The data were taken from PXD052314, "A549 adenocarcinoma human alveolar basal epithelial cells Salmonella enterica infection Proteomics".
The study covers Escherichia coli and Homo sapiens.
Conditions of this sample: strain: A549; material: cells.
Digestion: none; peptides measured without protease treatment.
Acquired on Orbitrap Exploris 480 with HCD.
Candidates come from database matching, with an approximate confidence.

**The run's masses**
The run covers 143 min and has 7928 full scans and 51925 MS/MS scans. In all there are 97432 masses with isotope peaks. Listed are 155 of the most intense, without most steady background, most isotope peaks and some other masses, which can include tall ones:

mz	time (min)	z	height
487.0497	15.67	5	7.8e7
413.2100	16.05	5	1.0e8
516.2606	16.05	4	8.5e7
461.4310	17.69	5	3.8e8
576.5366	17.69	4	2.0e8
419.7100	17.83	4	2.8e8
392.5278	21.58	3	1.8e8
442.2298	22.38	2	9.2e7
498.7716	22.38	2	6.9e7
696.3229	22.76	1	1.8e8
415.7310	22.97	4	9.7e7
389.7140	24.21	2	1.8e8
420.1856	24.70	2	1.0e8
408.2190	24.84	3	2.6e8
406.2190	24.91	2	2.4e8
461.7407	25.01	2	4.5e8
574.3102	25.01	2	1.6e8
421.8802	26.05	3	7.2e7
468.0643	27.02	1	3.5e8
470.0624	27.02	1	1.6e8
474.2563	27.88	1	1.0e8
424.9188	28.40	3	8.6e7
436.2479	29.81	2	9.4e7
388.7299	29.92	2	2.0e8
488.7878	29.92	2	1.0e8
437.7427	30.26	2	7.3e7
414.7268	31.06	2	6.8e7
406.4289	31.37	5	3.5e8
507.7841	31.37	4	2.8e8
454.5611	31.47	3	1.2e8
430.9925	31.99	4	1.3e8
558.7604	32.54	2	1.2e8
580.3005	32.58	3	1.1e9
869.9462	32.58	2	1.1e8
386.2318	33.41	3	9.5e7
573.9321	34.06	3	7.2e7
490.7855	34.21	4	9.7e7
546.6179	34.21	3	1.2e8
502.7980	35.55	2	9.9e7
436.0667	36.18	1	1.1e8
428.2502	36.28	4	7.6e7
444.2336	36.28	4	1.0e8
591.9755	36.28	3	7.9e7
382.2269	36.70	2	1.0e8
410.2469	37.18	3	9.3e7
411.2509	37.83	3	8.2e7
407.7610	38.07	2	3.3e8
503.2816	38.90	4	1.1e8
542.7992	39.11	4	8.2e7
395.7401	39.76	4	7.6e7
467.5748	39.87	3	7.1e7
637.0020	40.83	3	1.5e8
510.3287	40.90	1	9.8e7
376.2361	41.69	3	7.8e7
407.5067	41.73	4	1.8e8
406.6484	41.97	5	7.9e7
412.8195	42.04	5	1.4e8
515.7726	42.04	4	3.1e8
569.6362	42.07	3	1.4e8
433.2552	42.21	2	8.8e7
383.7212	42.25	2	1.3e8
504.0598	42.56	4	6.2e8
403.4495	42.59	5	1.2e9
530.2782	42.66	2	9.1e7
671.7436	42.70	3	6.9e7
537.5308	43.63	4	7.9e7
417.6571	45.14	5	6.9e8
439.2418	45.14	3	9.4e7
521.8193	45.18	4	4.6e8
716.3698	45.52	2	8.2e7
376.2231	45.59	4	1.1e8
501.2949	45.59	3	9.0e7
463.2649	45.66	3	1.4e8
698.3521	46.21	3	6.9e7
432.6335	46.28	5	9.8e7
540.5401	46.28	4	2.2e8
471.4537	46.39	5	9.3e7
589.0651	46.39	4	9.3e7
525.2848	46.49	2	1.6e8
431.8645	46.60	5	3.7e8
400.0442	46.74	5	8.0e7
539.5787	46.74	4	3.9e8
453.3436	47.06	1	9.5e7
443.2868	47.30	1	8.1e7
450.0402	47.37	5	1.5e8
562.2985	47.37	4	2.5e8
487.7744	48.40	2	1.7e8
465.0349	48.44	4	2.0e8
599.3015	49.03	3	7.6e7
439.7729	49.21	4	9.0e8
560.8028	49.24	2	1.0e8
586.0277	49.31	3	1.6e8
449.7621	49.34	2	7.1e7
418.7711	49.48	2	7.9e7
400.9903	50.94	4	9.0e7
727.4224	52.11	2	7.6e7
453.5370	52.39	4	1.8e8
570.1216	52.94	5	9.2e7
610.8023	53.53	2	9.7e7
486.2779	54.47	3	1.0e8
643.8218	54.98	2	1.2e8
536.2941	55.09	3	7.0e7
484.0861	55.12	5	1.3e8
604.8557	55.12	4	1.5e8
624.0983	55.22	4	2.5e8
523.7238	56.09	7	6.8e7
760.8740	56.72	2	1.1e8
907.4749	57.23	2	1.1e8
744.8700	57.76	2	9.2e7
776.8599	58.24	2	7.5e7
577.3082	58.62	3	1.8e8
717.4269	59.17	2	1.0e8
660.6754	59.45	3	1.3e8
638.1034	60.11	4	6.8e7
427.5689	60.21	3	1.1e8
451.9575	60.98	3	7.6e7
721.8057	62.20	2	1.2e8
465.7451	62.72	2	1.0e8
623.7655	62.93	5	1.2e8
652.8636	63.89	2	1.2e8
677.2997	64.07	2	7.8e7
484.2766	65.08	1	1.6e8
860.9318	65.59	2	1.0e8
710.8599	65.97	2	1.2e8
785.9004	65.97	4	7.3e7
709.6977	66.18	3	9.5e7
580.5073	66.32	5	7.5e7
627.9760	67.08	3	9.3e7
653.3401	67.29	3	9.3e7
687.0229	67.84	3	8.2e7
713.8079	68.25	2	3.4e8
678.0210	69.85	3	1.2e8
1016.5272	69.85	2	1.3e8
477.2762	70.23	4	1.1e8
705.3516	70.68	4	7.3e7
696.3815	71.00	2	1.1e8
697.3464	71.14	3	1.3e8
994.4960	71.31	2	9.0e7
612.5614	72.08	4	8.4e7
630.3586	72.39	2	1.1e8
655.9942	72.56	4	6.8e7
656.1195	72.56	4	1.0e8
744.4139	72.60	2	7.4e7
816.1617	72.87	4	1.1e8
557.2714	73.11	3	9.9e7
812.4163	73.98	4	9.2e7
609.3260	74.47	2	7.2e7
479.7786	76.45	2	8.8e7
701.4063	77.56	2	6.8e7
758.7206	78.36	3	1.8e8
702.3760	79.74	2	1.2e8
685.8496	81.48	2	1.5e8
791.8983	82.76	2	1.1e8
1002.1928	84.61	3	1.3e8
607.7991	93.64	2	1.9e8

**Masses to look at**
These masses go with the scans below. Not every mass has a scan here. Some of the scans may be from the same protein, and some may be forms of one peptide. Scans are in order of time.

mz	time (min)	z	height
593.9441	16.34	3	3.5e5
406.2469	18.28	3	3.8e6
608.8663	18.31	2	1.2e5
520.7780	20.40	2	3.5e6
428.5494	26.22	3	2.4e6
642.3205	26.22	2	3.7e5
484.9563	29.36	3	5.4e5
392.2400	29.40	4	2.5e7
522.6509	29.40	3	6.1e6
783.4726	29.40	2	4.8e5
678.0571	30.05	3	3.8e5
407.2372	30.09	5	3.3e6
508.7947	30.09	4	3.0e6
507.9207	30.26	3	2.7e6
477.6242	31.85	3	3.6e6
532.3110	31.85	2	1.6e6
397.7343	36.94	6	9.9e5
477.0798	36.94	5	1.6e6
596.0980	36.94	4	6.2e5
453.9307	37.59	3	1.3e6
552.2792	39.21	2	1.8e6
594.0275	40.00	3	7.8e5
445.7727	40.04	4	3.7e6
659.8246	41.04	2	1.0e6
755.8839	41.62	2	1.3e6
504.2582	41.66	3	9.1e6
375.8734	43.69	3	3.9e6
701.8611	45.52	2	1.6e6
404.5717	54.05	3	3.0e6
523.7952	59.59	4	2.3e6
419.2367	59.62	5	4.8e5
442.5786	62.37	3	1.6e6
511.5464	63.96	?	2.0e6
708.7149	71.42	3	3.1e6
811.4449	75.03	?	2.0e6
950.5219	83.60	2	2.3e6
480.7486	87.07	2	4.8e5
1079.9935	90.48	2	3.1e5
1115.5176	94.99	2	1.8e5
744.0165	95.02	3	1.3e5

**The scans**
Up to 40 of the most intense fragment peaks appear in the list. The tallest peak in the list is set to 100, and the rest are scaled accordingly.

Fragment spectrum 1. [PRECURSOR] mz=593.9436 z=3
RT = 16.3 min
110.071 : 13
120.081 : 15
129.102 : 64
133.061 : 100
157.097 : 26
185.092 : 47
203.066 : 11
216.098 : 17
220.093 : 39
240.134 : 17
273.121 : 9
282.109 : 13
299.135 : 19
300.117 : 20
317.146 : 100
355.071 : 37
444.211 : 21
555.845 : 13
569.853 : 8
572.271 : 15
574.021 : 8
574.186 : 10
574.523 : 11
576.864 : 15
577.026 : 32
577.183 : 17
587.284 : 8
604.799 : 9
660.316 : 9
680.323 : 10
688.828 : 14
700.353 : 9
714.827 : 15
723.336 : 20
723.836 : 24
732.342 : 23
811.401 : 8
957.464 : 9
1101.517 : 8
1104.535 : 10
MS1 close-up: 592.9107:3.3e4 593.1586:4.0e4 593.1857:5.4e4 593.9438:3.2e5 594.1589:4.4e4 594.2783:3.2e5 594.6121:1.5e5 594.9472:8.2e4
Explained peaks:
* 317.146 = y3
* 133.061 = y1
* 185.092 = int(SP)
* 220.093 = y2
* 157.097 = int(SP-28)
* 723.836 = b13-17^2+
* 732.342 = b13^2+
* 444.211 = b4
* 723.336 = b13-18^2+
* 300.117 = y3-17
* 299.135 = y3-18
* 216.098 = int(SQ)
* 240.134 = b2-18
* 120.081 = imm F
* 572.271 = b5
* 688.828 = b12^2+
* 203.066 = y2-17
* 1104.535 = b9
* 660.316 = b11^2+
* 957.464 = b8
* 273.121 = int(SQG)
* 811.401 = b7-18
* 587.284 = b10-18^2+
Possible identities:
1) KEADQKEQFSQGSPSN	confident
Source protein: Fructose-2,6-bisphosphatase TIGAR (TIGAR, Q9NQ88)

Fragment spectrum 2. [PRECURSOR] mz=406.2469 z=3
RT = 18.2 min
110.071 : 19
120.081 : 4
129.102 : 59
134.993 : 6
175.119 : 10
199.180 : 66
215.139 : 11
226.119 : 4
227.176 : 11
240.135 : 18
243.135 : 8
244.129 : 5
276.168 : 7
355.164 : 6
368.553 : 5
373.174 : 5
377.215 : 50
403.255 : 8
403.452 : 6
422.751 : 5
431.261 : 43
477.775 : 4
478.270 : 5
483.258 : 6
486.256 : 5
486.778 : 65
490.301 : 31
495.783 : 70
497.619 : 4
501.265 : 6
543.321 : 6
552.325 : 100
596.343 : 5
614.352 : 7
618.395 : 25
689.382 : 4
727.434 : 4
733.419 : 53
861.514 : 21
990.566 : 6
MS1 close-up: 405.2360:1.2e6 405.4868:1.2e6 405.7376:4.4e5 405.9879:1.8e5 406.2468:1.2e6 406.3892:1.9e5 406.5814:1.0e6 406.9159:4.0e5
Explained peaks:
* 552.325 = y9^2+
* 495.783 = y8^2+
* 199.180 = a2
* 486.778 = y8-18^2+
* 733.419 = y6
* 377.215 = y3
* 431.261 = y7^2+
* 490.301 = y4
* 618.395 = y5
* 861.514 = y7
* 215.139 = int(IT)
* 227.176 = b2
* 175.119 = y1
* 243.135 = int(IE)
* 276.168 = y2
* 543.321 = y9-18^2+
* 990.566 = y8
* 355.164 = int(EKD-18)
* 501.265 = int(EKDK)
* 373.174 = int(EKD)
* 368.553 = y9^3+
* 422.751 = y7-17^2+
* 244.129 = int(KD)
* 486.256 = int(IEKD)
* 727.434 = b6
Possible identities:
1) IIEKDKITTR	confident
Source protein: Proteasome subunit beta type-3 (PSMB3, P49720)

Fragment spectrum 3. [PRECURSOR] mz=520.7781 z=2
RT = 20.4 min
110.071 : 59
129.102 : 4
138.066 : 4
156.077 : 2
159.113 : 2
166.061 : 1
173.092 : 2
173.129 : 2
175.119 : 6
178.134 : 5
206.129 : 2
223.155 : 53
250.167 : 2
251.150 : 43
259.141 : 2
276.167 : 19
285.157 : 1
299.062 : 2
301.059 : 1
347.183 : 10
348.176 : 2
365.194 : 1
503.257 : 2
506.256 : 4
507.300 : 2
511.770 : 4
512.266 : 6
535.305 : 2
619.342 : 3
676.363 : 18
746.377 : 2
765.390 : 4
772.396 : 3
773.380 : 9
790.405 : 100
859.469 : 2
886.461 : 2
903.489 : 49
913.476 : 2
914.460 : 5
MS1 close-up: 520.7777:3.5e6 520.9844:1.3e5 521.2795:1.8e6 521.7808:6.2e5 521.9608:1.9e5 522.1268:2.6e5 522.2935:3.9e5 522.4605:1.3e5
Explained peaks:
* 790.405 = y7
* 110.071 = imm H
* 223.155 = a2
* 903.489 = y8
* 251.150 = b2
* 276.167 = y2
* 676.363 = y6
* 347.183 = b3-18
* 773.380 = y7-17
* 512.266 = precursor-17^2+
* 175.119 = y1
* 765.390 = b7
* 511.770 = precursor-18^2+
* 506.256 = y4
* 619.342 = y5
* 772.396 = y7-18
* 886.461 = y8-17
* 259.141 = y2-17
* 365.194 = b3
* 285.157 = int(LNG)
Possible identities:
1) HLNGLTETR	confident
Source protein: Fructose-2,6-bisphosphatase TIGAR (TIGAR, Q9NQ88)

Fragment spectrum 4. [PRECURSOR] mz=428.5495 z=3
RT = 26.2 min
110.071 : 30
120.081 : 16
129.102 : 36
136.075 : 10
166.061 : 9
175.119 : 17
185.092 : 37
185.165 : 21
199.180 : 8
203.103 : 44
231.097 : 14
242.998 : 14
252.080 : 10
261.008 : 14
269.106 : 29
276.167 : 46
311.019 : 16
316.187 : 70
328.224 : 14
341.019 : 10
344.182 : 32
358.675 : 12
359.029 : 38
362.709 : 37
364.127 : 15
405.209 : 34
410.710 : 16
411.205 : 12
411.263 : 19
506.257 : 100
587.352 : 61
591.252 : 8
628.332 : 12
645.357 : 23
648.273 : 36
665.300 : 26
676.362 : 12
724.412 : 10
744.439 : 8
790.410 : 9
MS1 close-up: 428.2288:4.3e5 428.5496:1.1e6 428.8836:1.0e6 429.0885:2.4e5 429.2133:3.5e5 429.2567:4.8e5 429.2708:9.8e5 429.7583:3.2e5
Compared with scan 3, this peptide measures about 243.09 Da heavier. The peaks in common include that scan's y1, y2, y4, y6 and y7.
Explained peaks:
* 506.257 = y4
* 276.167 = y2
* 648.273 = b6-17
* 405.209 = y3
* 344.182 = int(LTE)
* 110.071 = imm H
* 665.300 = b6
* 175.119 = y1
* 364.127 = b3-17
* 676.362 = y6
* 790.410 = y7
* 591.252 = b5-17
Possible identities:
1) QDHLNGLTETR	confident
Source protein: Fructose-2,6-bisphosphatase TIGAR (TIGAR, Q9NQ88)

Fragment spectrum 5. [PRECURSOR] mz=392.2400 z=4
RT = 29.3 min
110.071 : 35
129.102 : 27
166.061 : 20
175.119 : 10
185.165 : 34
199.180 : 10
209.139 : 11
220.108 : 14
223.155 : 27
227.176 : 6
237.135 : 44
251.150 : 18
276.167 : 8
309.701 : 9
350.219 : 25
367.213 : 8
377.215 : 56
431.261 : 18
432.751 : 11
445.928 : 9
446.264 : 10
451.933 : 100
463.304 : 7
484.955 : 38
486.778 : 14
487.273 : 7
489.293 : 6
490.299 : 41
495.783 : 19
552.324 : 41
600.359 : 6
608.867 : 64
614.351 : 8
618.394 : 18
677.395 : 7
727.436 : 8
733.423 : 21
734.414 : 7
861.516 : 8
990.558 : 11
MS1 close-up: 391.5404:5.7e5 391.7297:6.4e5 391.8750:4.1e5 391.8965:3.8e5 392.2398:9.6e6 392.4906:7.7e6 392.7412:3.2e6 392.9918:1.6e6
Relative to scan 2, the neutral mass is about 349.21 Da heavier. The peaks in common include that scan's y4, y5, y6, y7, y7^2+, y8, y8^2+ and y9^2+. Moved by the same mass, divided by the ion's charge: scan 2's y9^3+ to 484.955 (y12^3+ here).
Explained peaks:
* 451.933 = y11^3+
* 608.867 = y10^2+
* 377.215 = y3
* 237.135 = int(VH)
* 552.324 = y9^2+
* 490.299 = y4
* 484.955 = y12^3+
* 110.071 = imm H
* 185.165 = a2
* 223.155 = int(HI-28)
* 350.219 = b3
* 733.423 = y6
* 495.783 = y8^2+
* 251.150 = int(HI)
* 618.394 = y5
* 431.261 = y7^2+
* 486.778 = y8-18^2+
* 990.558 = y8
* 209.139 = int(VH-28)
* 199.180 = int(II-28)
* 175.119 = y1
* 309.701 = y5^2+
* 367.213 = y6^2+
* 861.516 = y7
* 276.167 = y2
* 677.395 = y11^2+
* 487.273 = y8-17^2+
* 463.304 = b4
* 600.359 = y10-17^2+
* 227.176 = int(II)
Possible identities:
1) IVHIIEKDKITTR	confident
Source protein: Proteasome subunit beta type-3 (PSMB3, P49720)

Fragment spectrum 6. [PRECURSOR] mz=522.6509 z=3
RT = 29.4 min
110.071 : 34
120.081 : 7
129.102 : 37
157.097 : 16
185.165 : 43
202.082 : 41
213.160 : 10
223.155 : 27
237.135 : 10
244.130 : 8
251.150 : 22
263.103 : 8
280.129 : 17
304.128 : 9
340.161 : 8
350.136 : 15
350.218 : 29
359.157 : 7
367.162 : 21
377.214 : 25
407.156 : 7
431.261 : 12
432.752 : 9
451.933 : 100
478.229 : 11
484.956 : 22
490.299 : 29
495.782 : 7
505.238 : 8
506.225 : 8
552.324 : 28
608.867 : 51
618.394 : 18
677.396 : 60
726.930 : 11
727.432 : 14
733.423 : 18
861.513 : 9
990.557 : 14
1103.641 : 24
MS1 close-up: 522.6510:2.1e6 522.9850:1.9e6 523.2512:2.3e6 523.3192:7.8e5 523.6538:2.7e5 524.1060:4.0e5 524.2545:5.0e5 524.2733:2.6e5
Same neutral mass as scan 5, at another charge and at about the same time. Shared peaks include scan 5's y7^2+, y8, y8^2+, y9^2+, y10^2+, y11^2+, y11^3+ and y12^3+.
Explained peaks:
* 451.933 = y11^3+
* 677.396 = y11^2+
* 608.867 = y10^2+
* 185.165 = a2
* 110.071 = imm H
* 350.218 = b3
* 490.299 = y4
* 552.324 = y9^2+
* 223.155 = int(HI-28)
* 377.214 = y3
* 1103.641 = y9
* 251.150 = int(HI)
* 484.956 = y12^3+
* 733.423 = y6
* 618.394 = y5
* 990.557 = y8
* 727.432 = y12^2+ isotope
* 431.261 = y7^2+
* 726.930 = y12^2+
* 237.135 = int(VH)
* 213.160 = b2
* 861.513 = y7
* 244.130 = int(KD)
* 495.782 = y8^2+
Possible identities:
1) IVHIIEKDKITTR	confident
Source protein: Proteasome subunit beta type-3 (PSMB3, P49720)

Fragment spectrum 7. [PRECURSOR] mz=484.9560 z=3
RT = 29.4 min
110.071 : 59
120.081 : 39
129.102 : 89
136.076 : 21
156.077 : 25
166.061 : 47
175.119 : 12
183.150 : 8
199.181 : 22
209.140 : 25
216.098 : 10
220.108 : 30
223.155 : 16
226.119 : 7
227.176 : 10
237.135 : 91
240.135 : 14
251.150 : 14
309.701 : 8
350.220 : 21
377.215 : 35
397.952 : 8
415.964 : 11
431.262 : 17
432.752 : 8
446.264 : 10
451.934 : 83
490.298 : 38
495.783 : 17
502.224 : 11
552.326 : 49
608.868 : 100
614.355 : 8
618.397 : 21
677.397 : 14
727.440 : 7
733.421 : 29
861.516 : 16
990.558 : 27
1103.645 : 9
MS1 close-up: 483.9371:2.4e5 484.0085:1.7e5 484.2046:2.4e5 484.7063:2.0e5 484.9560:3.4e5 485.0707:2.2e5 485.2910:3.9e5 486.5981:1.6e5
Compared with scan 6, this peptide measures about 113.08 Da lighter. The peaks in common include that scan's y7^2+, y8, y8^2+, y9, y9^2+, y10^2+, y11^2+ and y11^3+. Moved by the same mass: that scan's b3 to 237.135 (b2 here).
Explained peaks:
* 608.868 = y10^2+
* 237.135 = b2
* 451.934 = y11^3+
* 110.071 = imm H
* 552.326 = y9^2+
* 490.298 = y4
* 377.215 = y3
* 733.421 = y6
* 990.558 = y8
* 209.140 = a2
* 199.181 = int(II-28)
* 618.397 = y5
* 350.220 = b3
* 495.783 = y8^2+
* 431.262 = y7^2+
* 861.516 = y7
* 223.155 = int(HI-28)
* 251.150 = int(HI)
* 677.397 = y11^2+
* 175.119 = y1
* 227.176 = int(II)
* 1103.645 = y9
* 309.701 = y5^2+
Possible identities:
1) VHIIEKDKITTR	confident
Source protein: Proteasome subunit beta type-3 (PSMB3, P49720)

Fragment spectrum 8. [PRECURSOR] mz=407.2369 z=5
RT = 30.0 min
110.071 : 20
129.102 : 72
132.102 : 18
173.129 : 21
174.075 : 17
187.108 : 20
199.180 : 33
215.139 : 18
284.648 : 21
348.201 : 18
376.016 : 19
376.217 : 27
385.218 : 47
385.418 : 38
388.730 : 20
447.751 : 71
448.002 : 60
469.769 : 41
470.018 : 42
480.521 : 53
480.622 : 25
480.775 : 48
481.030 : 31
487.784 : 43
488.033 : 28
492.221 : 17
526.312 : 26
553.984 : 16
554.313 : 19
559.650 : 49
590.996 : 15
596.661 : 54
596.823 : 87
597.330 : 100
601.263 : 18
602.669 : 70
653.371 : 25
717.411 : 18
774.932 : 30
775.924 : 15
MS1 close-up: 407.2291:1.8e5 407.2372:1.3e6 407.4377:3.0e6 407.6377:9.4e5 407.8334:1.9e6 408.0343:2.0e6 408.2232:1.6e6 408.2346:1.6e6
Explained peaks:
* 597.330 = y10^2+ isotope
* 596.823 = y10^2+
* 602.669 = y15^3+
* 559.650 = y14^3+
* 199.180 = a2
* 774.932 = y13^2+
* 653.371 = y11^2+
* 717.411 = y12^2+
* 492.221 = y4
Possible identities:
1) IIEKDKITTRTLKARMD	probable
Source protein: Proteasome subunit beta type-3 (PSMB3, P49720)

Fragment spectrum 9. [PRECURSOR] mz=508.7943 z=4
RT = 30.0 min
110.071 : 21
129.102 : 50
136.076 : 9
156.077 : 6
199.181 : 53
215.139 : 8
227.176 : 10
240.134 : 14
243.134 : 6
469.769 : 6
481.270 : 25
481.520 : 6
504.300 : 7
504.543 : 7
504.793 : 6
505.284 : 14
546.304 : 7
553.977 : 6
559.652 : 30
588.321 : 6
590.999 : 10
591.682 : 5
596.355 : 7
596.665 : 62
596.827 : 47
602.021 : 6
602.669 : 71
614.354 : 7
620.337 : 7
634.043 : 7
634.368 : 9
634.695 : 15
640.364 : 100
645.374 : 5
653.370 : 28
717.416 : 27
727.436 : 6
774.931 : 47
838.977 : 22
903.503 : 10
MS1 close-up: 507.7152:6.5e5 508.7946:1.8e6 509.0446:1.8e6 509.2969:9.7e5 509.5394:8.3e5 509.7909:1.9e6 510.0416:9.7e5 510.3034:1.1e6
The same neutral mass as scan 8, at another charge and at about the same time. Shared peaks include scan 8's y10^2+, y11^2+, y12^2+, y13^2+, y14^3+ and y15^3+.
Explained peaks:
* 640.364 = y16^3+
* 602.669 = y15^3+
* 199.181 = a2
* 596.827 = y10^2+
* 774.931 = y13^2+
* 559.652 = y14^3+
* 653.370 = y11^2+
* 717.416 = y12^2+
* 838.977 = y14^2+
* 903.503 = y15^2+
* 227.176 = b2
* 215.139 = int(IT)
* 546.304 = y9^2+
* 504.543 = precursor-17^4+
* 243.134 = int(IE)
* 504.793 = precursor-17^4+ isotope
* 727.436 = b6
Possible identities:
1) IIEKDKITTRTLKARMD	confident
Source protein: Proteasome subunit beta type-3 (PSMB3, P49720)

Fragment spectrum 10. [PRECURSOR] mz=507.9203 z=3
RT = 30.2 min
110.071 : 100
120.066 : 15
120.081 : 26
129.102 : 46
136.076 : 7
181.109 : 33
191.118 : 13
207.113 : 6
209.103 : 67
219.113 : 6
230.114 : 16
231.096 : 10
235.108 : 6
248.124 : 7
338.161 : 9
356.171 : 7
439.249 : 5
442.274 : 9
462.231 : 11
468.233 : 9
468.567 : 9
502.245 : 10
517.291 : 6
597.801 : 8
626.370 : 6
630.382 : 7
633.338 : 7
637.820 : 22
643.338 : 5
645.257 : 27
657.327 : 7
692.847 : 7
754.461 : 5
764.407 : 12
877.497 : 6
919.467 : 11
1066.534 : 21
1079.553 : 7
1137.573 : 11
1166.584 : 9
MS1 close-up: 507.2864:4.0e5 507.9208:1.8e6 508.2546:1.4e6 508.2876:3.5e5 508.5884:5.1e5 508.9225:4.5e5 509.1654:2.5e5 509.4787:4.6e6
Explained peaks:
* 110.071 = imm H
* 209.103 = b2
* 181.109 = a2
* 645.257 = b6
* 120.081 = imm F
* 637.820 = b11^2+
* 230.114 = y2-18
* 120.066 = y1
* 191.118 = int(AF-28)
* 764.407 = y6
* 462.231 = y12^3+
* 502.245 = precursor-17^3+
* 231.096 = y2-17
* 338.161 = b3-18
* 1166.584 = y10
* 356.171 = b3
* 657.327 = y11^2+
* 1079.553 = y9
* 692.847 = y12^2+
* 248.124 = y2
* 517.291 = int(MRTK)
* 219.113 = int(AF)
* 877.497 = y7
* 235.108 = int(FS)
* 207.113 = int(FS-28)
* 439.249 = y7^2+
Possible identities:
1) HAFSSDLMRTKQT	confident
Source protein: Fructose-2,6-bisphosphatase TIGAR (TIGAR, Q9NQ88)

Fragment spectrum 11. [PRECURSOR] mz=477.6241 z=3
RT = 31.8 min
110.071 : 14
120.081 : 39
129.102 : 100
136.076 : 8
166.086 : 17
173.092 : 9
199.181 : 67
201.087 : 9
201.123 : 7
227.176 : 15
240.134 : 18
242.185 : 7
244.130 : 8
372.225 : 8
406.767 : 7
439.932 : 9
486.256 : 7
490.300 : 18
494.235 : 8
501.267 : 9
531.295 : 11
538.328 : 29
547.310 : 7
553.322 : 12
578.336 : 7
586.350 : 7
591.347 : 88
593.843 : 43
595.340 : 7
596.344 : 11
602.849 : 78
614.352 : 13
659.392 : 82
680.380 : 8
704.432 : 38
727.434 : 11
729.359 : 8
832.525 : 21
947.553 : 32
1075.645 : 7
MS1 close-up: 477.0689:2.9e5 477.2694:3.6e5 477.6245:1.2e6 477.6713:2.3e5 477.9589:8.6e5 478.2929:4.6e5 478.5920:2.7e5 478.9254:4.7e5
Compared with scan 2, the neutral mass is about 214.13 Da heavier. Recurring here: scan 2's b2 and b6. Shifted by that mass: that scan's y2 to 490.300 (y4 here), y3 to 591.347 (y5 here), y4 to 704.432 (y6 here), y5 to 832.525 (y7 here), y6 to 947.553 (y8 here).
Explained peaks:
* 591.347 = y5
* 659.392 = y11^2+
* 602.849 = y10^2+
* 199.181 = a2
* 593.843 = y10-18^2+
* 704.432 = y6
* 947.553 = y8
* 538.328 = y9^2+
* 832.525 = y7
* 490.300 = y4
* 227.176 = b2
* 727.434 = b6
* 501.267 = int(EKDK)
* 439.932 = y11^3+
* 372.225 = y3-17
* 244.130 = int(KD)
* 242.185 = int(KI)
* 486.256 = int(IEKD)
* 1075.645 = y9
Possible identities:
1) IIEKDKITTRTL	confident
Source protein: Proteasome subunit beta type-3 (PSMB3, P49720)

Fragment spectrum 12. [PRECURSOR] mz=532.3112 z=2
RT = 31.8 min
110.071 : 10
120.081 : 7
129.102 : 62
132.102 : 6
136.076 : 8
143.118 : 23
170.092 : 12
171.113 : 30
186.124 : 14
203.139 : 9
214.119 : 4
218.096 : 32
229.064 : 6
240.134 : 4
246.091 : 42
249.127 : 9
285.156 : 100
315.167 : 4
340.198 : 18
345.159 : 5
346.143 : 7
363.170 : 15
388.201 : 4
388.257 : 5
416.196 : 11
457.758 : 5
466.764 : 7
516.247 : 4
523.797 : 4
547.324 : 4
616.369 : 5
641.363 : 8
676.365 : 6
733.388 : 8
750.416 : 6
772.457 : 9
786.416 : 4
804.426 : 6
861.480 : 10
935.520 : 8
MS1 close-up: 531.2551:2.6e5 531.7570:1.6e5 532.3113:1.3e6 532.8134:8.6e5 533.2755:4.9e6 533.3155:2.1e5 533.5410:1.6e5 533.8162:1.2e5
Explained peaks:
* 861.480 = b8
* 772.457 = y8
* 203.139 = y2
* 935.520 = y9
* 733.388 = b7
* 136.076 = imm Y
* 466.764 = b9^2+
* 676.365 = b6
* 132.102 = y1
* 616.369 = y6
* 388.257 = y4
* 457.758 = b9-18^2+
* 547.324 = b5
* 523.797 = precursor-17^2+
Possible identities:
1) KYGVVEGKAL	confident
Source protein: Fructose-2,6-bisphosphatase TIGAR (TIGAR, Q9NQ88)

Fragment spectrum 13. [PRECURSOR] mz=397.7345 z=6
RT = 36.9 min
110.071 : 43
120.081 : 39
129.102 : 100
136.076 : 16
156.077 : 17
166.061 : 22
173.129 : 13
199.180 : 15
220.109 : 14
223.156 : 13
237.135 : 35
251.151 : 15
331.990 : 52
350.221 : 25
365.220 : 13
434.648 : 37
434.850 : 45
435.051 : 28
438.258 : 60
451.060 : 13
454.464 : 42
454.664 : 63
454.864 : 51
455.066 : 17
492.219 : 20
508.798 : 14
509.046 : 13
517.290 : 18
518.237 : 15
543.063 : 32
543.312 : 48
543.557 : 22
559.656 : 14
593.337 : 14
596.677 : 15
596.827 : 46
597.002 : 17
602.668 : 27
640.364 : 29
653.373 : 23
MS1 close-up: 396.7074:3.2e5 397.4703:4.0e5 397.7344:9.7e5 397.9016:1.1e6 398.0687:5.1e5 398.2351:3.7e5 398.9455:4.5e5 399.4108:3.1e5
Against scan 8, this peptide measures about 349.22 Da heavier. Recurring here: that scan's y4, y10^2+, y11^2+, y14^3+ and y15^3+.
Explained peaks:
* 596.827 = y10^2+
* 110.071 = imm H
* 640.364 = y16^3+
* 602.668 = y15^3+
* 350.221 = b3
* 653.373 = y11^2+
* 492.219 = y4
* 559.656 = y14^3+
Possible identities:
1) IVHIIEKDKITTRTLKARMD	probable
Source protein: Proteasome subunit beta type-3 (PSMB3, P49720)

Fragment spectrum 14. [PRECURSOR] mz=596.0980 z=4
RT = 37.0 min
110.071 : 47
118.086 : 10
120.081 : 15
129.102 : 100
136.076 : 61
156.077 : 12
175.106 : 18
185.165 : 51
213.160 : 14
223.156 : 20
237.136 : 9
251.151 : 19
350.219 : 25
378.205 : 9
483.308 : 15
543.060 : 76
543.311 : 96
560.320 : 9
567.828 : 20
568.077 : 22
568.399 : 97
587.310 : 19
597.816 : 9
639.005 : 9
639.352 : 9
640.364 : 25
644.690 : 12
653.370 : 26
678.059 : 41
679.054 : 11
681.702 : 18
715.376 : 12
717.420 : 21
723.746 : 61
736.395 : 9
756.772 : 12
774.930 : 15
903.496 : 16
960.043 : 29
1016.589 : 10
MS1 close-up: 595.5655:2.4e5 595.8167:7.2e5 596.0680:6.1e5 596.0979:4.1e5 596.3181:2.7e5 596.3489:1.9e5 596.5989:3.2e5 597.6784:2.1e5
Same neutral mass as scan 13, at another charge and at about the same time. The peaks in common include that scan's b3, y11^2+ and y16^3+.
Explained peaks:
* 543.311 = y18^4+ isotope
* 543.060 = y18^4+
* 723.746 = y18^3+
* 185.165 = a2
* 110.071 = imm H
* 678.059 = y17^3+
* 960.043 = y16^2+
* 653.370 = y11^2+
* 350.219 = b3
* 640.364 = y16^3+
* 568.077 = y19^4+ isotope
* 717.420 = y12^2+
* 567.828 = y19^4+
* 903.496 = y15^2+
* 774.930 = y13^2+
* 213.160 = b2
* 756.772 = y19^3+
* 1016.589 = y17^2+
Possible identities:
1) IVHIIEKDKITTRTLKARMD	probable
Source protein: Proteasome subunit beta type-3 (PSMB3, P49720)

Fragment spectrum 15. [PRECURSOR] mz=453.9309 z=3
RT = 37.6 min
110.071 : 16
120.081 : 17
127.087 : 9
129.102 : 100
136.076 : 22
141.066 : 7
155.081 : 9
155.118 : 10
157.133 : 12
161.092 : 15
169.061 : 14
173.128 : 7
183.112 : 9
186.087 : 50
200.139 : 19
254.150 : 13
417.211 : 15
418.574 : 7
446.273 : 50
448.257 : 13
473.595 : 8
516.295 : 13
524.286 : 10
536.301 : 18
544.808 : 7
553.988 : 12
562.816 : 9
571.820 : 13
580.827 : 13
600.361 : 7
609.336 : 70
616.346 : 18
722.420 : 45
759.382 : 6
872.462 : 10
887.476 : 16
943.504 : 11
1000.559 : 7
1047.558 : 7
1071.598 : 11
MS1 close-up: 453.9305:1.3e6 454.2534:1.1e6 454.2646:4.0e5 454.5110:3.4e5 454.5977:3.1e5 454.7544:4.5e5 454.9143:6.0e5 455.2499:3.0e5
Explained peaks:
* 200.139 = b2
* 536.301 = b10^2+
* 616.346 = y12^2+
* 161.092 = y2
* 448.257 = precursor-17^3+
* 571.820 = y11-18^2+
* 580.827 = y11^2+
* 1071.598 = b10
* 943.504 = y9-17
* 524.286 = y10^2+
* 183.112 = b2-17
* 1000.559 = b9
* 1047.558 = y10
Possible identities:
1) KALSELRAMAKAA	confident
Source protein: Fructose-2,6-bisphosphatase TIGAR (TIGAR, Q9NQ88)

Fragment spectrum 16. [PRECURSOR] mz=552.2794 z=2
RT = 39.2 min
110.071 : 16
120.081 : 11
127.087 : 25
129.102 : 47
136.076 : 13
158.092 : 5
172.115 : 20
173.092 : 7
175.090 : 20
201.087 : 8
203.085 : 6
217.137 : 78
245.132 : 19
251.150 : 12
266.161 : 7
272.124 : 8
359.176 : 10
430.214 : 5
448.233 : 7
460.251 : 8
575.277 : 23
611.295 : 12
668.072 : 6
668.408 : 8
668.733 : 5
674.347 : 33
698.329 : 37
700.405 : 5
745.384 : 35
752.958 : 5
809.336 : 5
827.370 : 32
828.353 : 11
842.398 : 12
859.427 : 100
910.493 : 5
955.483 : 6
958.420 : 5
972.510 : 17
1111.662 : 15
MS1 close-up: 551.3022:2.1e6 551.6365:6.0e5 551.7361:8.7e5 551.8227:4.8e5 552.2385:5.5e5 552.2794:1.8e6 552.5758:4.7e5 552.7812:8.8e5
Explained peaks:
* 859.427 = y8
* 217.137 = a2
* 745.384 = y7
* 674.347 = y6
* 575.277 = y5
* 245.132 = b2
* 972.510 = y9
* 842.398 = y8-17
* 359.176 = b3
* 460.251 = y4
* 955.483 = y9-17
* 430.214 = b4
Possible identities:
1) MLNAVDRDAV	confident
Source protein: Proteasome subunit beta type-3 (PSMB3, P49720)

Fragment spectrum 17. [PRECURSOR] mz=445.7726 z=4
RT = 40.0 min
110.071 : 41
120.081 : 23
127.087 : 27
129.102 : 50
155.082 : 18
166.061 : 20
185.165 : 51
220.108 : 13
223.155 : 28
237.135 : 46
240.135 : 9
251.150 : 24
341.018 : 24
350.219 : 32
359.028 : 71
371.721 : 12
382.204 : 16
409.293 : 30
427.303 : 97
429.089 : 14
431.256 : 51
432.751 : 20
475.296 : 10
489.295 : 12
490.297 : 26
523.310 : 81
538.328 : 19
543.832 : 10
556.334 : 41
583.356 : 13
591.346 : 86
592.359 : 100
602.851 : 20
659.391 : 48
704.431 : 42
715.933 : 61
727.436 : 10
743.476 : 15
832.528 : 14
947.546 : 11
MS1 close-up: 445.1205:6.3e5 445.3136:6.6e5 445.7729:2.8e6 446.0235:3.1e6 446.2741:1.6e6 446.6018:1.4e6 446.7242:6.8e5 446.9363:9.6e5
Relative to scan 5, the neutral mass is about 214.13 Da heavier. The peaks in common include scan 5's b3. Moved by the same mass: that scan's y2 to 490.297 (y4 here), y3 to 591.346 (y5 here), y4 to 704.431 (y6 here), y5 to 832.528 (y7 here), y6 to 947.546 (y8 here).
Explained peaks:
* 591.346 = y5
* 523.310 = y13^3+
* 715.933 = y12^2+
* 185.165 = a2
* 659.391 = y11^2+
* 237.135 = int(VH)
* 704.431 = y6
* 556.334 = y14^3+
* 110.071 = imm H
* 350.219 = b3
* 223.155 = int(HI-28)
* 490.297 = y4
* 251.150 = int(HI)
* 602.851 = y10^2+
* 538.328 = y9^2+
* 832.528 = y7
* 947.546 = y8
Possible identities:
1) IVHIIEKDKITTRTL	confident
Source protein: Proteasome subunit beta type-3 (PSMB3, P49720)

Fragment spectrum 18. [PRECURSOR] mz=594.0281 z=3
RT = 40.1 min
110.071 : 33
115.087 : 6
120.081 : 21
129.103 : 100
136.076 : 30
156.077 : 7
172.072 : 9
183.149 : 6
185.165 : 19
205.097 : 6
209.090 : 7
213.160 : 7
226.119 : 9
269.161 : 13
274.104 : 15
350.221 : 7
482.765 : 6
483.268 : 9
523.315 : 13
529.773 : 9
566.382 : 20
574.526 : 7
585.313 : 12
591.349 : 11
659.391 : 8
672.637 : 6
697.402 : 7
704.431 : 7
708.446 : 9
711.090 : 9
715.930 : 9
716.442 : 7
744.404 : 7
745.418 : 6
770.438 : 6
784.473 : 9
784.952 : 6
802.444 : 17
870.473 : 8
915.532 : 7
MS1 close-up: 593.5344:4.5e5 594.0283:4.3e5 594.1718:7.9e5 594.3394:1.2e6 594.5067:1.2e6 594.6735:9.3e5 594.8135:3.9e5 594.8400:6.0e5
Same neutral mass as scan 17, in a different charge state and at about the same time. Shared peaks include that scan's b3, y5, y6, y11^2+, y12^2+ and y13^3+.
Explained peaks:
* 110.071 = imm H
* 185.165 = a2
* 523.315 = y13^3+
* 591.349 = y5
* 784.473 = y13^2+
* 715.930 = y12^2+
* 659.391 = y11^2+
* 704.431 = y6
* 350.221 = b3
* 213.160 = b2
Possible identities:
1) IVHIIEKDKITTRTL	probable
Source protein: Proteasome subunit beta type-3 (PSMB3, P49720)

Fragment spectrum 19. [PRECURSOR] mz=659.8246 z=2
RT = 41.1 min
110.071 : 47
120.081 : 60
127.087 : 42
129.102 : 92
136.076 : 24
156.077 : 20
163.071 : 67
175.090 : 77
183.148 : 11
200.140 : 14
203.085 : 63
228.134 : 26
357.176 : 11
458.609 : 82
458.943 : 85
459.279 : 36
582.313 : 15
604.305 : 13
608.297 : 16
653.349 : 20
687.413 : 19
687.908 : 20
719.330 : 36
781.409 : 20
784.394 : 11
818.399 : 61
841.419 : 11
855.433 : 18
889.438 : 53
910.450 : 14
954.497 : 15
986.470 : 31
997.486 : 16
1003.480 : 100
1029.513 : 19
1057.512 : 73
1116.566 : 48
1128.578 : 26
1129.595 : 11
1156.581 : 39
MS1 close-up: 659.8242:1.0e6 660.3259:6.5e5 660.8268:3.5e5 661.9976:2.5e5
Explained peaks:
* 1003.480 = y10
* 175.090 = a2
* 1057.512 = b10
* 163.071 = y2
* 203.085 = b2
* 818.399 = y8
* 889.438 = y9
* 1116.566 = y11
* 1156.581 = b11
* 719.330 = y7
* 986.470 = b9
* 1128.578 = a11
* 228.134 = int(LN)
* 1029.513 = a10
* 582.313 = b6-18
* 200.140 = int(LN-28)
* 604.305 = y6
Possible identities:
1) AMLNAVDRDAVSG	confident
Source protein: Proteasome subunit beta type-3 (PSMB3, P49720)

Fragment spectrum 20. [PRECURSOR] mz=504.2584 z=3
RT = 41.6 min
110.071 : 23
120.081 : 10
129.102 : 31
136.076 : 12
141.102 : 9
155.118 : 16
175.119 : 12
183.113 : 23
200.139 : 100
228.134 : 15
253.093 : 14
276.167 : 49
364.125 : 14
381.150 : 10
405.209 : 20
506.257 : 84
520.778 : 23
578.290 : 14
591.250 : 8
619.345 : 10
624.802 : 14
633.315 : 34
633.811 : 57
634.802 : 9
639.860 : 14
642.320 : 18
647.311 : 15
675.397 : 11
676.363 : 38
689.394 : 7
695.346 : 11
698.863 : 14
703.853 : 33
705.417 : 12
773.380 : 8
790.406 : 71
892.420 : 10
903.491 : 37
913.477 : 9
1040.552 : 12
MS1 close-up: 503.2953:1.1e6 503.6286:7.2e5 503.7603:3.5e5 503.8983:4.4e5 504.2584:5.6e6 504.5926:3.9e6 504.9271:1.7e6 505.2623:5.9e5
Relative to scan 4, the neutral mass is about 227.13 Da heavier. Recurring here: that scan's y1, y2, y3, y4, y6 and y7. Shifted by that mass: scan 4's b6 to 892.420 (b8 here).
Explained peaks:
* 200.139 = a2
* 506.257 = y4
* 790.406 = y7
* 633.811 = y11-17^2+
* 276.167 = y2
* 676.363 = y6
* 903.491 = y8
* 633.315 = y11-18^2+
* 110.071 = imm H
* 520.778 = y9^2+
* 405.209 = y3
* 642.320 = y11^2+
* 228.134 = b2
* 253.093 = int(DH)
* 698.863 = y12^2+
* 578.290 = y10^2+
* 175.119 = y1
* 1040.552 = y9
* 892.420 = b8
* 619.345 = y5
* 381.150 = int(QDH)
* 773.380 = y7-17
* 591.250 = b5-17
Possible identities:
1) NLQDHLNGLTETR	confident
Source protein: Fructose-2,6-bisphosphatase TIGAR (TIGAR, Q9NQ88)

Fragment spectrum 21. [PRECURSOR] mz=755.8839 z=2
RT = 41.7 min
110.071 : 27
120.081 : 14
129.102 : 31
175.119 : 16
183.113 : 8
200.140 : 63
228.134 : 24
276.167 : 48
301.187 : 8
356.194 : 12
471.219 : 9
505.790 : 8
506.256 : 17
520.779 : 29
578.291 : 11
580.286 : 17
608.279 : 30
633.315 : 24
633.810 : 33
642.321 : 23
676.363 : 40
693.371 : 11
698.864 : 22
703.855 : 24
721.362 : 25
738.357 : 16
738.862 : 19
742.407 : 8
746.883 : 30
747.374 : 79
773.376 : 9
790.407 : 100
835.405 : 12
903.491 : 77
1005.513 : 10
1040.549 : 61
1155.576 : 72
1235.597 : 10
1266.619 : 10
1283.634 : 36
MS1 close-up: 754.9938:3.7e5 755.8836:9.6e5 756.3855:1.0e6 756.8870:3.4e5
The same neutral mass as scan 20, in a different charge state and at about the same time. Shared peaks include scan 20's y6, y7, y8, y9, y9^2+, y10^2+, y11^2+ and y12^2+.
Explained peaks:
* 790.407 = y7
* 747.374 = precursor-17^2+
* 903.491 = y8
* 1155.576 = y10
* 200.140 = a2
* 1040.549 = y9
* 276.167 = y2
* 676.363 = y6
* 1283.634 = y11
* 633.810 = y11-17^2+
* 746.883 = precursor-18^2+
* 608.279 = b5
* 520.779 = y9^2+
* 110.071 = imm H
* 721.362 = b6
* 228.134 = b2
* 633.315 = y11-18^2+
* 642.321 = y11^2+
* 698.864 = y12^2+
* 580.286 = a5
* 506.256 = y4
* 175.119 = y1
* 356.194 = b3
* 835.405 = b7
* 693.371 = a6
* 578.291 = y10^2+
* 1235.597 = b11
* 1266.619 = y11-17
* 1005.513 = b9
* 471.219 = b4
* 773.376 = y7-17
Possible identities:
1) NLQDHLNGLTETR	confident
Source protein: Fructose-2,6-bisphosphatase TIGAR (TIGAR, Q9NQ88)

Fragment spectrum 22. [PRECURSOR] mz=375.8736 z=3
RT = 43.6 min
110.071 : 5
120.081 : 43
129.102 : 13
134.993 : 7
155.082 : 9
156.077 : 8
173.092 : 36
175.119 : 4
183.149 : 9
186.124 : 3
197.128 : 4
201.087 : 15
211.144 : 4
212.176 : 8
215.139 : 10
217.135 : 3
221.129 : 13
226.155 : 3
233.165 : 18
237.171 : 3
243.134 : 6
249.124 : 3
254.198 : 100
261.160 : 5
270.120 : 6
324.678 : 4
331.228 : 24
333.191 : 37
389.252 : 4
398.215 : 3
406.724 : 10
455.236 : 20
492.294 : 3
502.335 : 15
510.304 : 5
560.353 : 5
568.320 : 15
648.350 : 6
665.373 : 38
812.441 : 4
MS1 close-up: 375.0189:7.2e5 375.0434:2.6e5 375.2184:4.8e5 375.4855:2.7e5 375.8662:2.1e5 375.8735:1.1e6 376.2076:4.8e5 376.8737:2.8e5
Explained peaks:
* 120.081 = imm F
* 665.373 = y6
* 333.191 = y6^2+
* 173.092 = a2
* 455.236 = y4
* 233.165 = int(IF-28)
* 568.320 = y5
* 201.087 = b2
* 215.139 = int(EI-28)
* 406.724 = y7^2+
* 183.149 = int(PL-28)
* 156.077 = y1
* 270.120 = y2
* 648.350 = y6-17
* 243.134 = int(EI)
* 261.160 = int(IF)
* 510.304 = int(PLGKN)
* 110.071 = imm H
* 812.441 = y7
* 324.678 = y6-17^2+
* 211.144 = int(PL)
* 186.124 = int(GK)
* 398.215 = y3
Possible identities:
1) AEIFPLGKNH	confident
Source protein: Fructose-2,6-bisphosphatase TIGAR (TIGAR, Q9NQ88)

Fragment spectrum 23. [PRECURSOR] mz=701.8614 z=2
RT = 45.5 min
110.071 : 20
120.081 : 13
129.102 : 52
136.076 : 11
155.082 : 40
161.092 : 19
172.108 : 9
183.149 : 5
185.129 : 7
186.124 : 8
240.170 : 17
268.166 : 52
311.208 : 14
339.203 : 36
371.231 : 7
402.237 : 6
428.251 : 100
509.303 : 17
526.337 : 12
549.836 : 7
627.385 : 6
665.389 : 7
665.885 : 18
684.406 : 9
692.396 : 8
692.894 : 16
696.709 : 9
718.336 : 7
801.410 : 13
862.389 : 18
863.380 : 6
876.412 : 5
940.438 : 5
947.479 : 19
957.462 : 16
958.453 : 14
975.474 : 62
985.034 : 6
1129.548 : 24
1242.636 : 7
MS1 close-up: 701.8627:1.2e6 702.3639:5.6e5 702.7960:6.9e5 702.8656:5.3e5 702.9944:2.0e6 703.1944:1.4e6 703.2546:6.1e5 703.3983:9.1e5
Explained peaks:
* 428.251 = y5
* 975.474 = b10
* 268.166 = int(GIP)
* 339.203 = int(PGLA)
* 1129.548 = b12
* 161.092 = y2
* 947.479 = a10
* 862.389 = b9
* 957.462 = b10-18
* 958.453 = b10-17
* 1242.636 = b13
* 718.336 = b7
* 402.237 = b4
Possible identities:
1) SSKVNSDSGIPGLAA	probable
Source protein: Fructose-2,6-bisphosphatase TIGAR (TIGAR, Q9NQ88)

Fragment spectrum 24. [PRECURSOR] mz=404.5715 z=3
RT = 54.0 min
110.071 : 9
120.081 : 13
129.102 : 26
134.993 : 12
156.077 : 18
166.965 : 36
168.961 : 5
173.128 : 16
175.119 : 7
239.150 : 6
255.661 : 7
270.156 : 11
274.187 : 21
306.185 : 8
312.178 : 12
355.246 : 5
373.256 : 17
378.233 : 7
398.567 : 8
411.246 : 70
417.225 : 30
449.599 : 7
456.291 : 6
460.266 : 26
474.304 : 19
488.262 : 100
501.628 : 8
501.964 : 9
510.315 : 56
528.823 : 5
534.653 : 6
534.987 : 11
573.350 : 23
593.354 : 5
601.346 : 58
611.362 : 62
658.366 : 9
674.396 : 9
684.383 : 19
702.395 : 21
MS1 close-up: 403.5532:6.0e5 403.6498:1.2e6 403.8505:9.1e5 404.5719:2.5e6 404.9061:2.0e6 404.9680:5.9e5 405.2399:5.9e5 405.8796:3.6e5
Explained peaks:
* 488.262 = b4
* 411.246 = y3
* 611.362 = y5
* 601.346 = b5
* 510.315 = y4
* 417.225 = b3
* 460.266 = a4
* 573.350 = a5
* 702.395 = b6
* 684.383 = b6-18
* 156.077 = y1
* 120.081 = imm F
* 312.178 = y2
* 270.156 = b2
* 674.396 = a6
* 110.071 = imm H
* 398.567 = precursor-18^3+
* 306.185 = y5^2+
* 255.661 = y4^2+
* 456.291 = int(TVVR)
* 528.823 = b9^2+
* 593.354 = y5-18
* 355.246 = int(VVR)
Possible identities:
1) [+42.0106]-ARFALTVVRH	confident
Source protein: Fructose-2,6-bisphosphatase TIGAR (TIGAR, Q9NQ88)

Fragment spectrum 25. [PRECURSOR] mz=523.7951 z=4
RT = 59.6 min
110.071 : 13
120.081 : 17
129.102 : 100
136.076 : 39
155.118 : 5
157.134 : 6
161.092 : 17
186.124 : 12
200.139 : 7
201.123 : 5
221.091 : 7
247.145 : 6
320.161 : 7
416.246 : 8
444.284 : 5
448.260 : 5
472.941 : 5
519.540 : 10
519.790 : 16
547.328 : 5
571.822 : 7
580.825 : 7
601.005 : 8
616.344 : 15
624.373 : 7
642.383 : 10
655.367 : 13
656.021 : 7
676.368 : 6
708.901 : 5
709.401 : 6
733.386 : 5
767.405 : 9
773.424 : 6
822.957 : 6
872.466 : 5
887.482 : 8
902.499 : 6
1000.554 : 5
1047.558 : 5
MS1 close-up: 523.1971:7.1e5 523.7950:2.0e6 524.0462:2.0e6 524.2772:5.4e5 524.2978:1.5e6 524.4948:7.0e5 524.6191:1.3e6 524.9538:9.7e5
Relative to scan 15, the neutral mass is about 732.38 Da heavier. Shared peaks include that scan's y2, y10, y11^2+ and y12^2+. Moved by the same mass, divided by the ion's charge: scan 15's b10^2+ to 902.499 (b17^2+ here).
Explained peaks:
* 136.076 = imm Y
* 161.092 = y2
* 519.790 = precursor-17^4+ isotope
* 616.344 = y12^2+
* 655.367 = y19^3+
* 186.124 = int(GK)
* 519.540 = precursor-17^4+
* 601.005 = y18^3+
* 416.246 = y8^2+
* 580.825 = y11^2+
* 320.161 = int(YGV)
* 221.091 = int(YG)
* 200.139 = int(KA)
* 571.822 = y11-18^2+
* 773.424 = y15^2+
* 676.368 = b6
* 822.957 = y16^2+
* 902.499 = b17^2+
* 709.401 = y14^2+ isotope
* 708.901 = y14^2+
* 472.941 = y14^3+
* 547.328 = b5
* 1047.558 = y10
* 733.386 = b7
* 201.123 = int(LS)
* 448.260 = b4
Possible identities:
1) KYGVVEGKALSELRAMAKAA	confident
Source protein: Fructose-2,6-bisphosphatase TIGAR (TIGAR, Q9NQ88)

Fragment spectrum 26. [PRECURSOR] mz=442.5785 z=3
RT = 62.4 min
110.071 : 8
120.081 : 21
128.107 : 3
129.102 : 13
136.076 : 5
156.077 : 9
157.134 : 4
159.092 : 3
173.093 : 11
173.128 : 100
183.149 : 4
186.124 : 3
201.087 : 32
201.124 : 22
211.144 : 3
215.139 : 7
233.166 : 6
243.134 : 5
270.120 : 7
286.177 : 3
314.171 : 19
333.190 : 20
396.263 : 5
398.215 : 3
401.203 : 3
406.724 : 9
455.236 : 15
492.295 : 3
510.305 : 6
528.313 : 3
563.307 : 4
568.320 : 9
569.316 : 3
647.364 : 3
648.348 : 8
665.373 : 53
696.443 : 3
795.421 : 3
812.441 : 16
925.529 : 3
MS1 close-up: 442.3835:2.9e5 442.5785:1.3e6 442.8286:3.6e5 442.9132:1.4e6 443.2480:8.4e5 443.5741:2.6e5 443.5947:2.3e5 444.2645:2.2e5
Against scan 22, the neutral mass is about 200.11 Da heavier. Shared peaks include scan 22's y2, y3, y4, y5, y6, y6^2+, y7 and y7^2+. Moved by the same mass: scan 22's b2 to 401.203 (b4 here).
Explained peaks:
* 173.128 = a2
* 665.373 = y6
* 201.087 = int(AE)
* 201.124 = b2
* 120.081 = imm F
* 333.190 = y6^2+
* 314.171 = int(LAE)
* 812.441 = y7
* 455.236 = y4
* 173.093 = int(AE-28)
* 156.077 = y1
* 568.320 = y5
* 406.724 = y7^2+
* 110.071 = imm H
* 648.348 = y6-17
* 215.139 = int(EI-28)
* 270.120 = y2
* 510.305 = int(PLGKN)
* 243.134 = int(EI)
* 396.263 = int(PLGK)
* 183.149 = int(PL-28)
* 563.307 = y10^2+
* 186.124 = int(GK)
* 925.529 = y8
* 211.144 = int(PL)
* 401.203 = b4
* 795.421 = y7-17
* 398.215 = y3
Possible identities:
1) SLAEIFPLGKNH	confident
Source protein: Fructose-2,6-bisphosphatase TIGAR (TIGAR, Q9NQ88)

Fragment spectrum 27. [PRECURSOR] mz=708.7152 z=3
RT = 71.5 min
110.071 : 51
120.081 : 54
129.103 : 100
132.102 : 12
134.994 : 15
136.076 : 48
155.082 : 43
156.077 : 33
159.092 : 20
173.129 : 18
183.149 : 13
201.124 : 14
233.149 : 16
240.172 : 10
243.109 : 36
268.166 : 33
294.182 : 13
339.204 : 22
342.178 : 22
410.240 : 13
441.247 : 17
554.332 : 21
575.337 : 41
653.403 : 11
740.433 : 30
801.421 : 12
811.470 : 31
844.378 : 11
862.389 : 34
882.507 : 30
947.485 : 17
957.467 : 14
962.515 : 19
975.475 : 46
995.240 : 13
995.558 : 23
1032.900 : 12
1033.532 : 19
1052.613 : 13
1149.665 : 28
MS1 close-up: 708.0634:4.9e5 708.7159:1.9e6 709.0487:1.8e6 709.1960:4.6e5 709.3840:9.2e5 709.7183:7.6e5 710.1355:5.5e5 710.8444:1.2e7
Against scan 23, the neutral mass is about 721.42 Da heavier. Recurring here: scan 23's b9 and b10. Moved by the same mass: scan 23's y2 to 882.507 (y9 here), y5 to 1149.665 (y12 here).
Explained peaks:
* 110.071 = imm H
* 975.475 = b10
* 155.082 = int(PG)
* 575.337 = y12^2+
* 243.109 = y2
* 862.389 = b9
* 156.077 = y1
* 268.166 = int(GIP)
* 811.470 = y8
* 740.433 = y7
* 882.507 = y9
* 1149.665 = y12
* 339.204 = int(PGLA)
* 342.178 = y3
* 554.332 = y5
* 441.247 = y4
* 947.485 = a10
* 957.467 = b10-18
* 410.240 = int(PGLAA)
* 1052.613 = y11
* 653.403 = y6
* 844.378 = b9-18
Possible identities:
1) SSKVNSDSGIPGLAASVLVVSH	confident
Source protein: Fructose-2,6-bisphosphatase TIGAR (TIGAR, Q9NQ88)

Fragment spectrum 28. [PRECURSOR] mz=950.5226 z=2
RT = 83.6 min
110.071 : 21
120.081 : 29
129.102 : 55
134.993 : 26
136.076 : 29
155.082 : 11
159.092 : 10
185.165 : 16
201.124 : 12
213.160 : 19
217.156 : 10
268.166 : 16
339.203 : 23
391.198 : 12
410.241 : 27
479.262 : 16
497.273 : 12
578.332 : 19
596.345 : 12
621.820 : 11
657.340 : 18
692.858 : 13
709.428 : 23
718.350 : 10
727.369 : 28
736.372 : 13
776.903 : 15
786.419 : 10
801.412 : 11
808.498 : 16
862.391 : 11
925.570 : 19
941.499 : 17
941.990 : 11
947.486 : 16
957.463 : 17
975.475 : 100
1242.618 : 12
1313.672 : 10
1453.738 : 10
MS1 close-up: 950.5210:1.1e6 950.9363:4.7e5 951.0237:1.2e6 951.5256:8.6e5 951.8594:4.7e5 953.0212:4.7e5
Compared with scan 27, the neutral mass is about 224.09 Da lighter. Shared peaks include that scan's b9 and b10. Shifted by that mass: that scan's y4 to 217.156 (y2 here), y12 to 925.570 (y10 here).
Explained peaks:
* 975.475 = b10
* 727.369 = b16-18^2+
* 410.241 = int(PGLAA)
* 339.203 = int(PGLA)
* 213.160 = int(VL)
* 925.570 = y10
* 657.340 = b14^2+
* 957.463 = b10-18
* 268.166 = int(GIP)
* 185.165 = int(VL-28)
* 947.486 = a10
* 776.903 = b17-18^2+
* 692.858 = b15^2+
* 736.372 = b16^2+
* 497.273 = int(PGLAAS)
* 155.082 = int(PG)
* 862.391 = b9
* 621.820 = b13^2+
* 217.156 = y2
* 1453.738 = b16-18
* 1313.672 = b14
Possible identities:
1) SSKVNSDSGIPGLAASVLVV	probable
Source protein: Fructose-2,6-bisphosphatase TIGAR (TIGAR, Q9NQ88)

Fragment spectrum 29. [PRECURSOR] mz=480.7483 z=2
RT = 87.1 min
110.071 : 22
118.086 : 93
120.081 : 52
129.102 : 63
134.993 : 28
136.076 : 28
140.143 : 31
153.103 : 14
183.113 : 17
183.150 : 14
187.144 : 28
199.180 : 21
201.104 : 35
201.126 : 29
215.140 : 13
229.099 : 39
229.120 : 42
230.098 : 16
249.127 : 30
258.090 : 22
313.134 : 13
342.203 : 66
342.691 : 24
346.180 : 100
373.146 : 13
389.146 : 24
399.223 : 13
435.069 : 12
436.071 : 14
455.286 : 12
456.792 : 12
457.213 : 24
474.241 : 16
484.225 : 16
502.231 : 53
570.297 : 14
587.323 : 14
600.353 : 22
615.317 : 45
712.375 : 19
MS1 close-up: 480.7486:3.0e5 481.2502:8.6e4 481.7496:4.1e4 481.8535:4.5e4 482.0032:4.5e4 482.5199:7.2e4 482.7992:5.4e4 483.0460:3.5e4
Explained peaks:
* 346.180 = y3
* 118.086 = y1
* 342.203 = b3
* 615.317 = b6
* 229.120 = b2
* 249.127 = y2
* 201.126 = a2
* 258.090 = int(GCP)
* 712.375 = b7
* 587.323 = a6
* 399.223 = int(DLIG)
* 455.286 = b4
Possible identities:
1) LDLIGCPMV	confident
Source protein: Proteasome subunit beta type-3 (PSMB3, P49720)

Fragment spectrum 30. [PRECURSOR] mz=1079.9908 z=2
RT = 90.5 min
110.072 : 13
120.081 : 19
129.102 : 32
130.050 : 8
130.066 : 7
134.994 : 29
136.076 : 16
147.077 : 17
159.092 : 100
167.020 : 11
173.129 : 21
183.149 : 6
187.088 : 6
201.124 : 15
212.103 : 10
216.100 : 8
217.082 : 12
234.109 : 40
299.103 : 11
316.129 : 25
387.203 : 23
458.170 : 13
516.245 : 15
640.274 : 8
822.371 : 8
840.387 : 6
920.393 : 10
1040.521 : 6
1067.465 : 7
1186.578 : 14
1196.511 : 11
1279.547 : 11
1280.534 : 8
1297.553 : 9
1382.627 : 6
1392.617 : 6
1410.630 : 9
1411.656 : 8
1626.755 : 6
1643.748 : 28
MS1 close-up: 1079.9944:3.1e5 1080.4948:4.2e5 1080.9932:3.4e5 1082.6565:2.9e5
Explained peaks:
* 159.092 = imm W
* 234.109 = y2
* 1643.748 = y14
* 316.129 = int(WE)
* 387.203 = b3
* 173.129 = a2
* 120.081 = imm F
* 147.077 = y1
* 201.124 = b2
* 516.245 = b4
* 1186.578 = y10
* 458.170 = int(PNMD)
* 110.072 = imm H
* 217.082 = y2-17
* 212.103 = int(PN)
* 130.050 = y1-17
* 822.371 = y14^2+
* 216.100 = y2-18
Possible identities:
1) SLWEPNMDPDHLFETISQ	probable
Source protein: Proteasome subunit beta type-3 (PSMB3, P49720)

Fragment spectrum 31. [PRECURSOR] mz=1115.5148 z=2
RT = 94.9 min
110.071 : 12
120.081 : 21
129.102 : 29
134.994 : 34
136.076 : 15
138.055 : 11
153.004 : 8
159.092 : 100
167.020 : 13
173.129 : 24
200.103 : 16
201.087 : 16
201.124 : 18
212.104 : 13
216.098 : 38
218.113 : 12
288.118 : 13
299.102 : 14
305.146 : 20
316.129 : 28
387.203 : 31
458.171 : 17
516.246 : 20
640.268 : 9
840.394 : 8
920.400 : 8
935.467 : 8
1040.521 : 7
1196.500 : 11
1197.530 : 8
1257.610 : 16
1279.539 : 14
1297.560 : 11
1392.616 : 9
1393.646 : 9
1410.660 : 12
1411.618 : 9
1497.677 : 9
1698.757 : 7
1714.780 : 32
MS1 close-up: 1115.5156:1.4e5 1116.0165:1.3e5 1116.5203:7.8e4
Compared with scan 30, this peptide measures about 71.05 Da heavier. Recurring here: that scan's b2, b3 and b4. Shifted by that mass: scan 30's y10 to 1257.610 (y11 here), y14 to 1714.780 (y15 here).
Explained peaks:
* 159.092 = imm W
* 216.098 = int(SQ)
* 1714.780 = y15
* 387.203 = b3
* 316.129 = int(WE)
* 173.129 = a2
* 120.081 = imm F
* 305.146 = y3
* 516.246 = b4
* 201.124 = b2
* 458.171 = int(PNMD)
* 200.103 = y2-18
* 201.087 = y2-17
* 1257.610 = y11
* 288.118 = y3-17
* 212.104 = int(PN)
* 218.113 = y2
* 110.071 = imm H
Possible identities:
1) SLWEPNMDPDHLFETISQA	probable
Source protein: Proteasome subunit beta type-3 (PSMB3, P49720)

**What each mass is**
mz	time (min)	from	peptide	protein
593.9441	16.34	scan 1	KEADQKEQFSQGSPSN	TIGAR
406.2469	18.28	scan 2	IIEKDKITTR	PSMB3
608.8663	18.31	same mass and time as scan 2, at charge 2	IIEKDKITTR	PSMB3
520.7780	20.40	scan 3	HLNGLTETR	TIGAR
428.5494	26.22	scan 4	QDHLNGLTETR	TIGAR
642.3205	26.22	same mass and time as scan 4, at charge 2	QDHLNGLTETR	TIGAR
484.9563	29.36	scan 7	VHIIEKDKITTR	PSMB3
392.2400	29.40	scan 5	IVHIIEKDKITTR	PSMB3
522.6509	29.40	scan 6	IVHIIEKDKITTR	PSMB3
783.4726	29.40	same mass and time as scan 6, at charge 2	IVHIIEKDKITTR	PSMB3
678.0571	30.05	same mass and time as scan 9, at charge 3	IIEKDKITTRTLKARMD	PSMB3
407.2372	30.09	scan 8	IIEKDKITTRTLKARMD	PSMB3
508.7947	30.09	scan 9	IIEKDKITTRTLKARMD	PSMB3
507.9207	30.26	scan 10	HAFSSDLMRTKQT	TIGAR
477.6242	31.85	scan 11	IIEKDKITTRTL	PSMB3
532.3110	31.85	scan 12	KYGVVEGKAL	TIGAR
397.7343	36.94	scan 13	IVHIIEKDKITTRTLKARMD	PSMB3
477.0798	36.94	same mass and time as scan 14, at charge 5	IVHIIEKDKITTRTLKARMD	PSMB3
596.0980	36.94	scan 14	IVHIIEKDKITTRTLKARMD	PSMB3
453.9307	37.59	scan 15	KALSELRAMAKAA	TIGAR
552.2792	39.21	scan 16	MLNAVDRDAV	PSMB3
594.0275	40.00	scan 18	IVHIIEKDKITTRTL	PSMB3
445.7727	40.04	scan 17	IVHIIEKDKITTRTL	PSMB3
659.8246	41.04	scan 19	AMLNAVDRDAVSG	PSMB3
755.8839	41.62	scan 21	NLQDHLNGLTETR	TIGAR
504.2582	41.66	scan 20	NLQDHLNGLTETR	TIGAR
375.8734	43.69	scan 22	AEIFPLGKNH	TIGAR
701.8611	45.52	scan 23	SSKVNSDSGIPGLAA	TIGAR
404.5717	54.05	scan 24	[+42.0106]-ARFALTVVRH	TIGAR
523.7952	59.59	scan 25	KYGVVEGKALSELRAMAKAA	TIGAR
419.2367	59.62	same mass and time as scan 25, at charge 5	KYGVVEGKALSELRAMAKAA	TIGAR
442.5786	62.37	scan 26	SLAEIFPLGKNH	TIGAR
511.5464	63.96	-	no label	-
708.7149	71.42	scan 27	SSKVNSDSGIPGLAASVLVVSH	TIGAR
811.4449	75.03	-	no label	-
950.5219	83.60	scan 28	SSKVNSDSGIPGLAASVLVV	TIGAR
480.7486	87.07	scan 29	LDLIGCPMV	PSMB3
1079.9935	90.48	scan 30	SLWEPNMDPDHLFETISQ	PSMB3
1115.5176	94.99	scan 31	SLWEPNMDPDHLFETISQA	PSMB3
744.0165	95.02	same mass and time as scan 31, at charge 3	SLWEPNMDPDHLFETISQA	PSMB3

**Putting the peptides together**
- Scans 1, 3, 4, 10, 12, 15, 20, 21, 22, 23, 24, 25, 26, 27 and 28: 14 peptides of Fructose-2,6-bisphosphatase TIGAR (TIGAR, Q9NQ88). These scans cover residues 2-11, 53-65, 91-110, 145-160, 165-198 and 258-270 of its 270 residues.
- Scans 2, 5, 6, 7, 8, 9, 11, 13, 14, 16, 17, 18, 19, 29, 30 and 31: 12 peptides of Proteasome subunit beta type-3 (PSMB3, P49720). These scans cover residues 124-132, 152-182 and 186-205 of its 205 residues.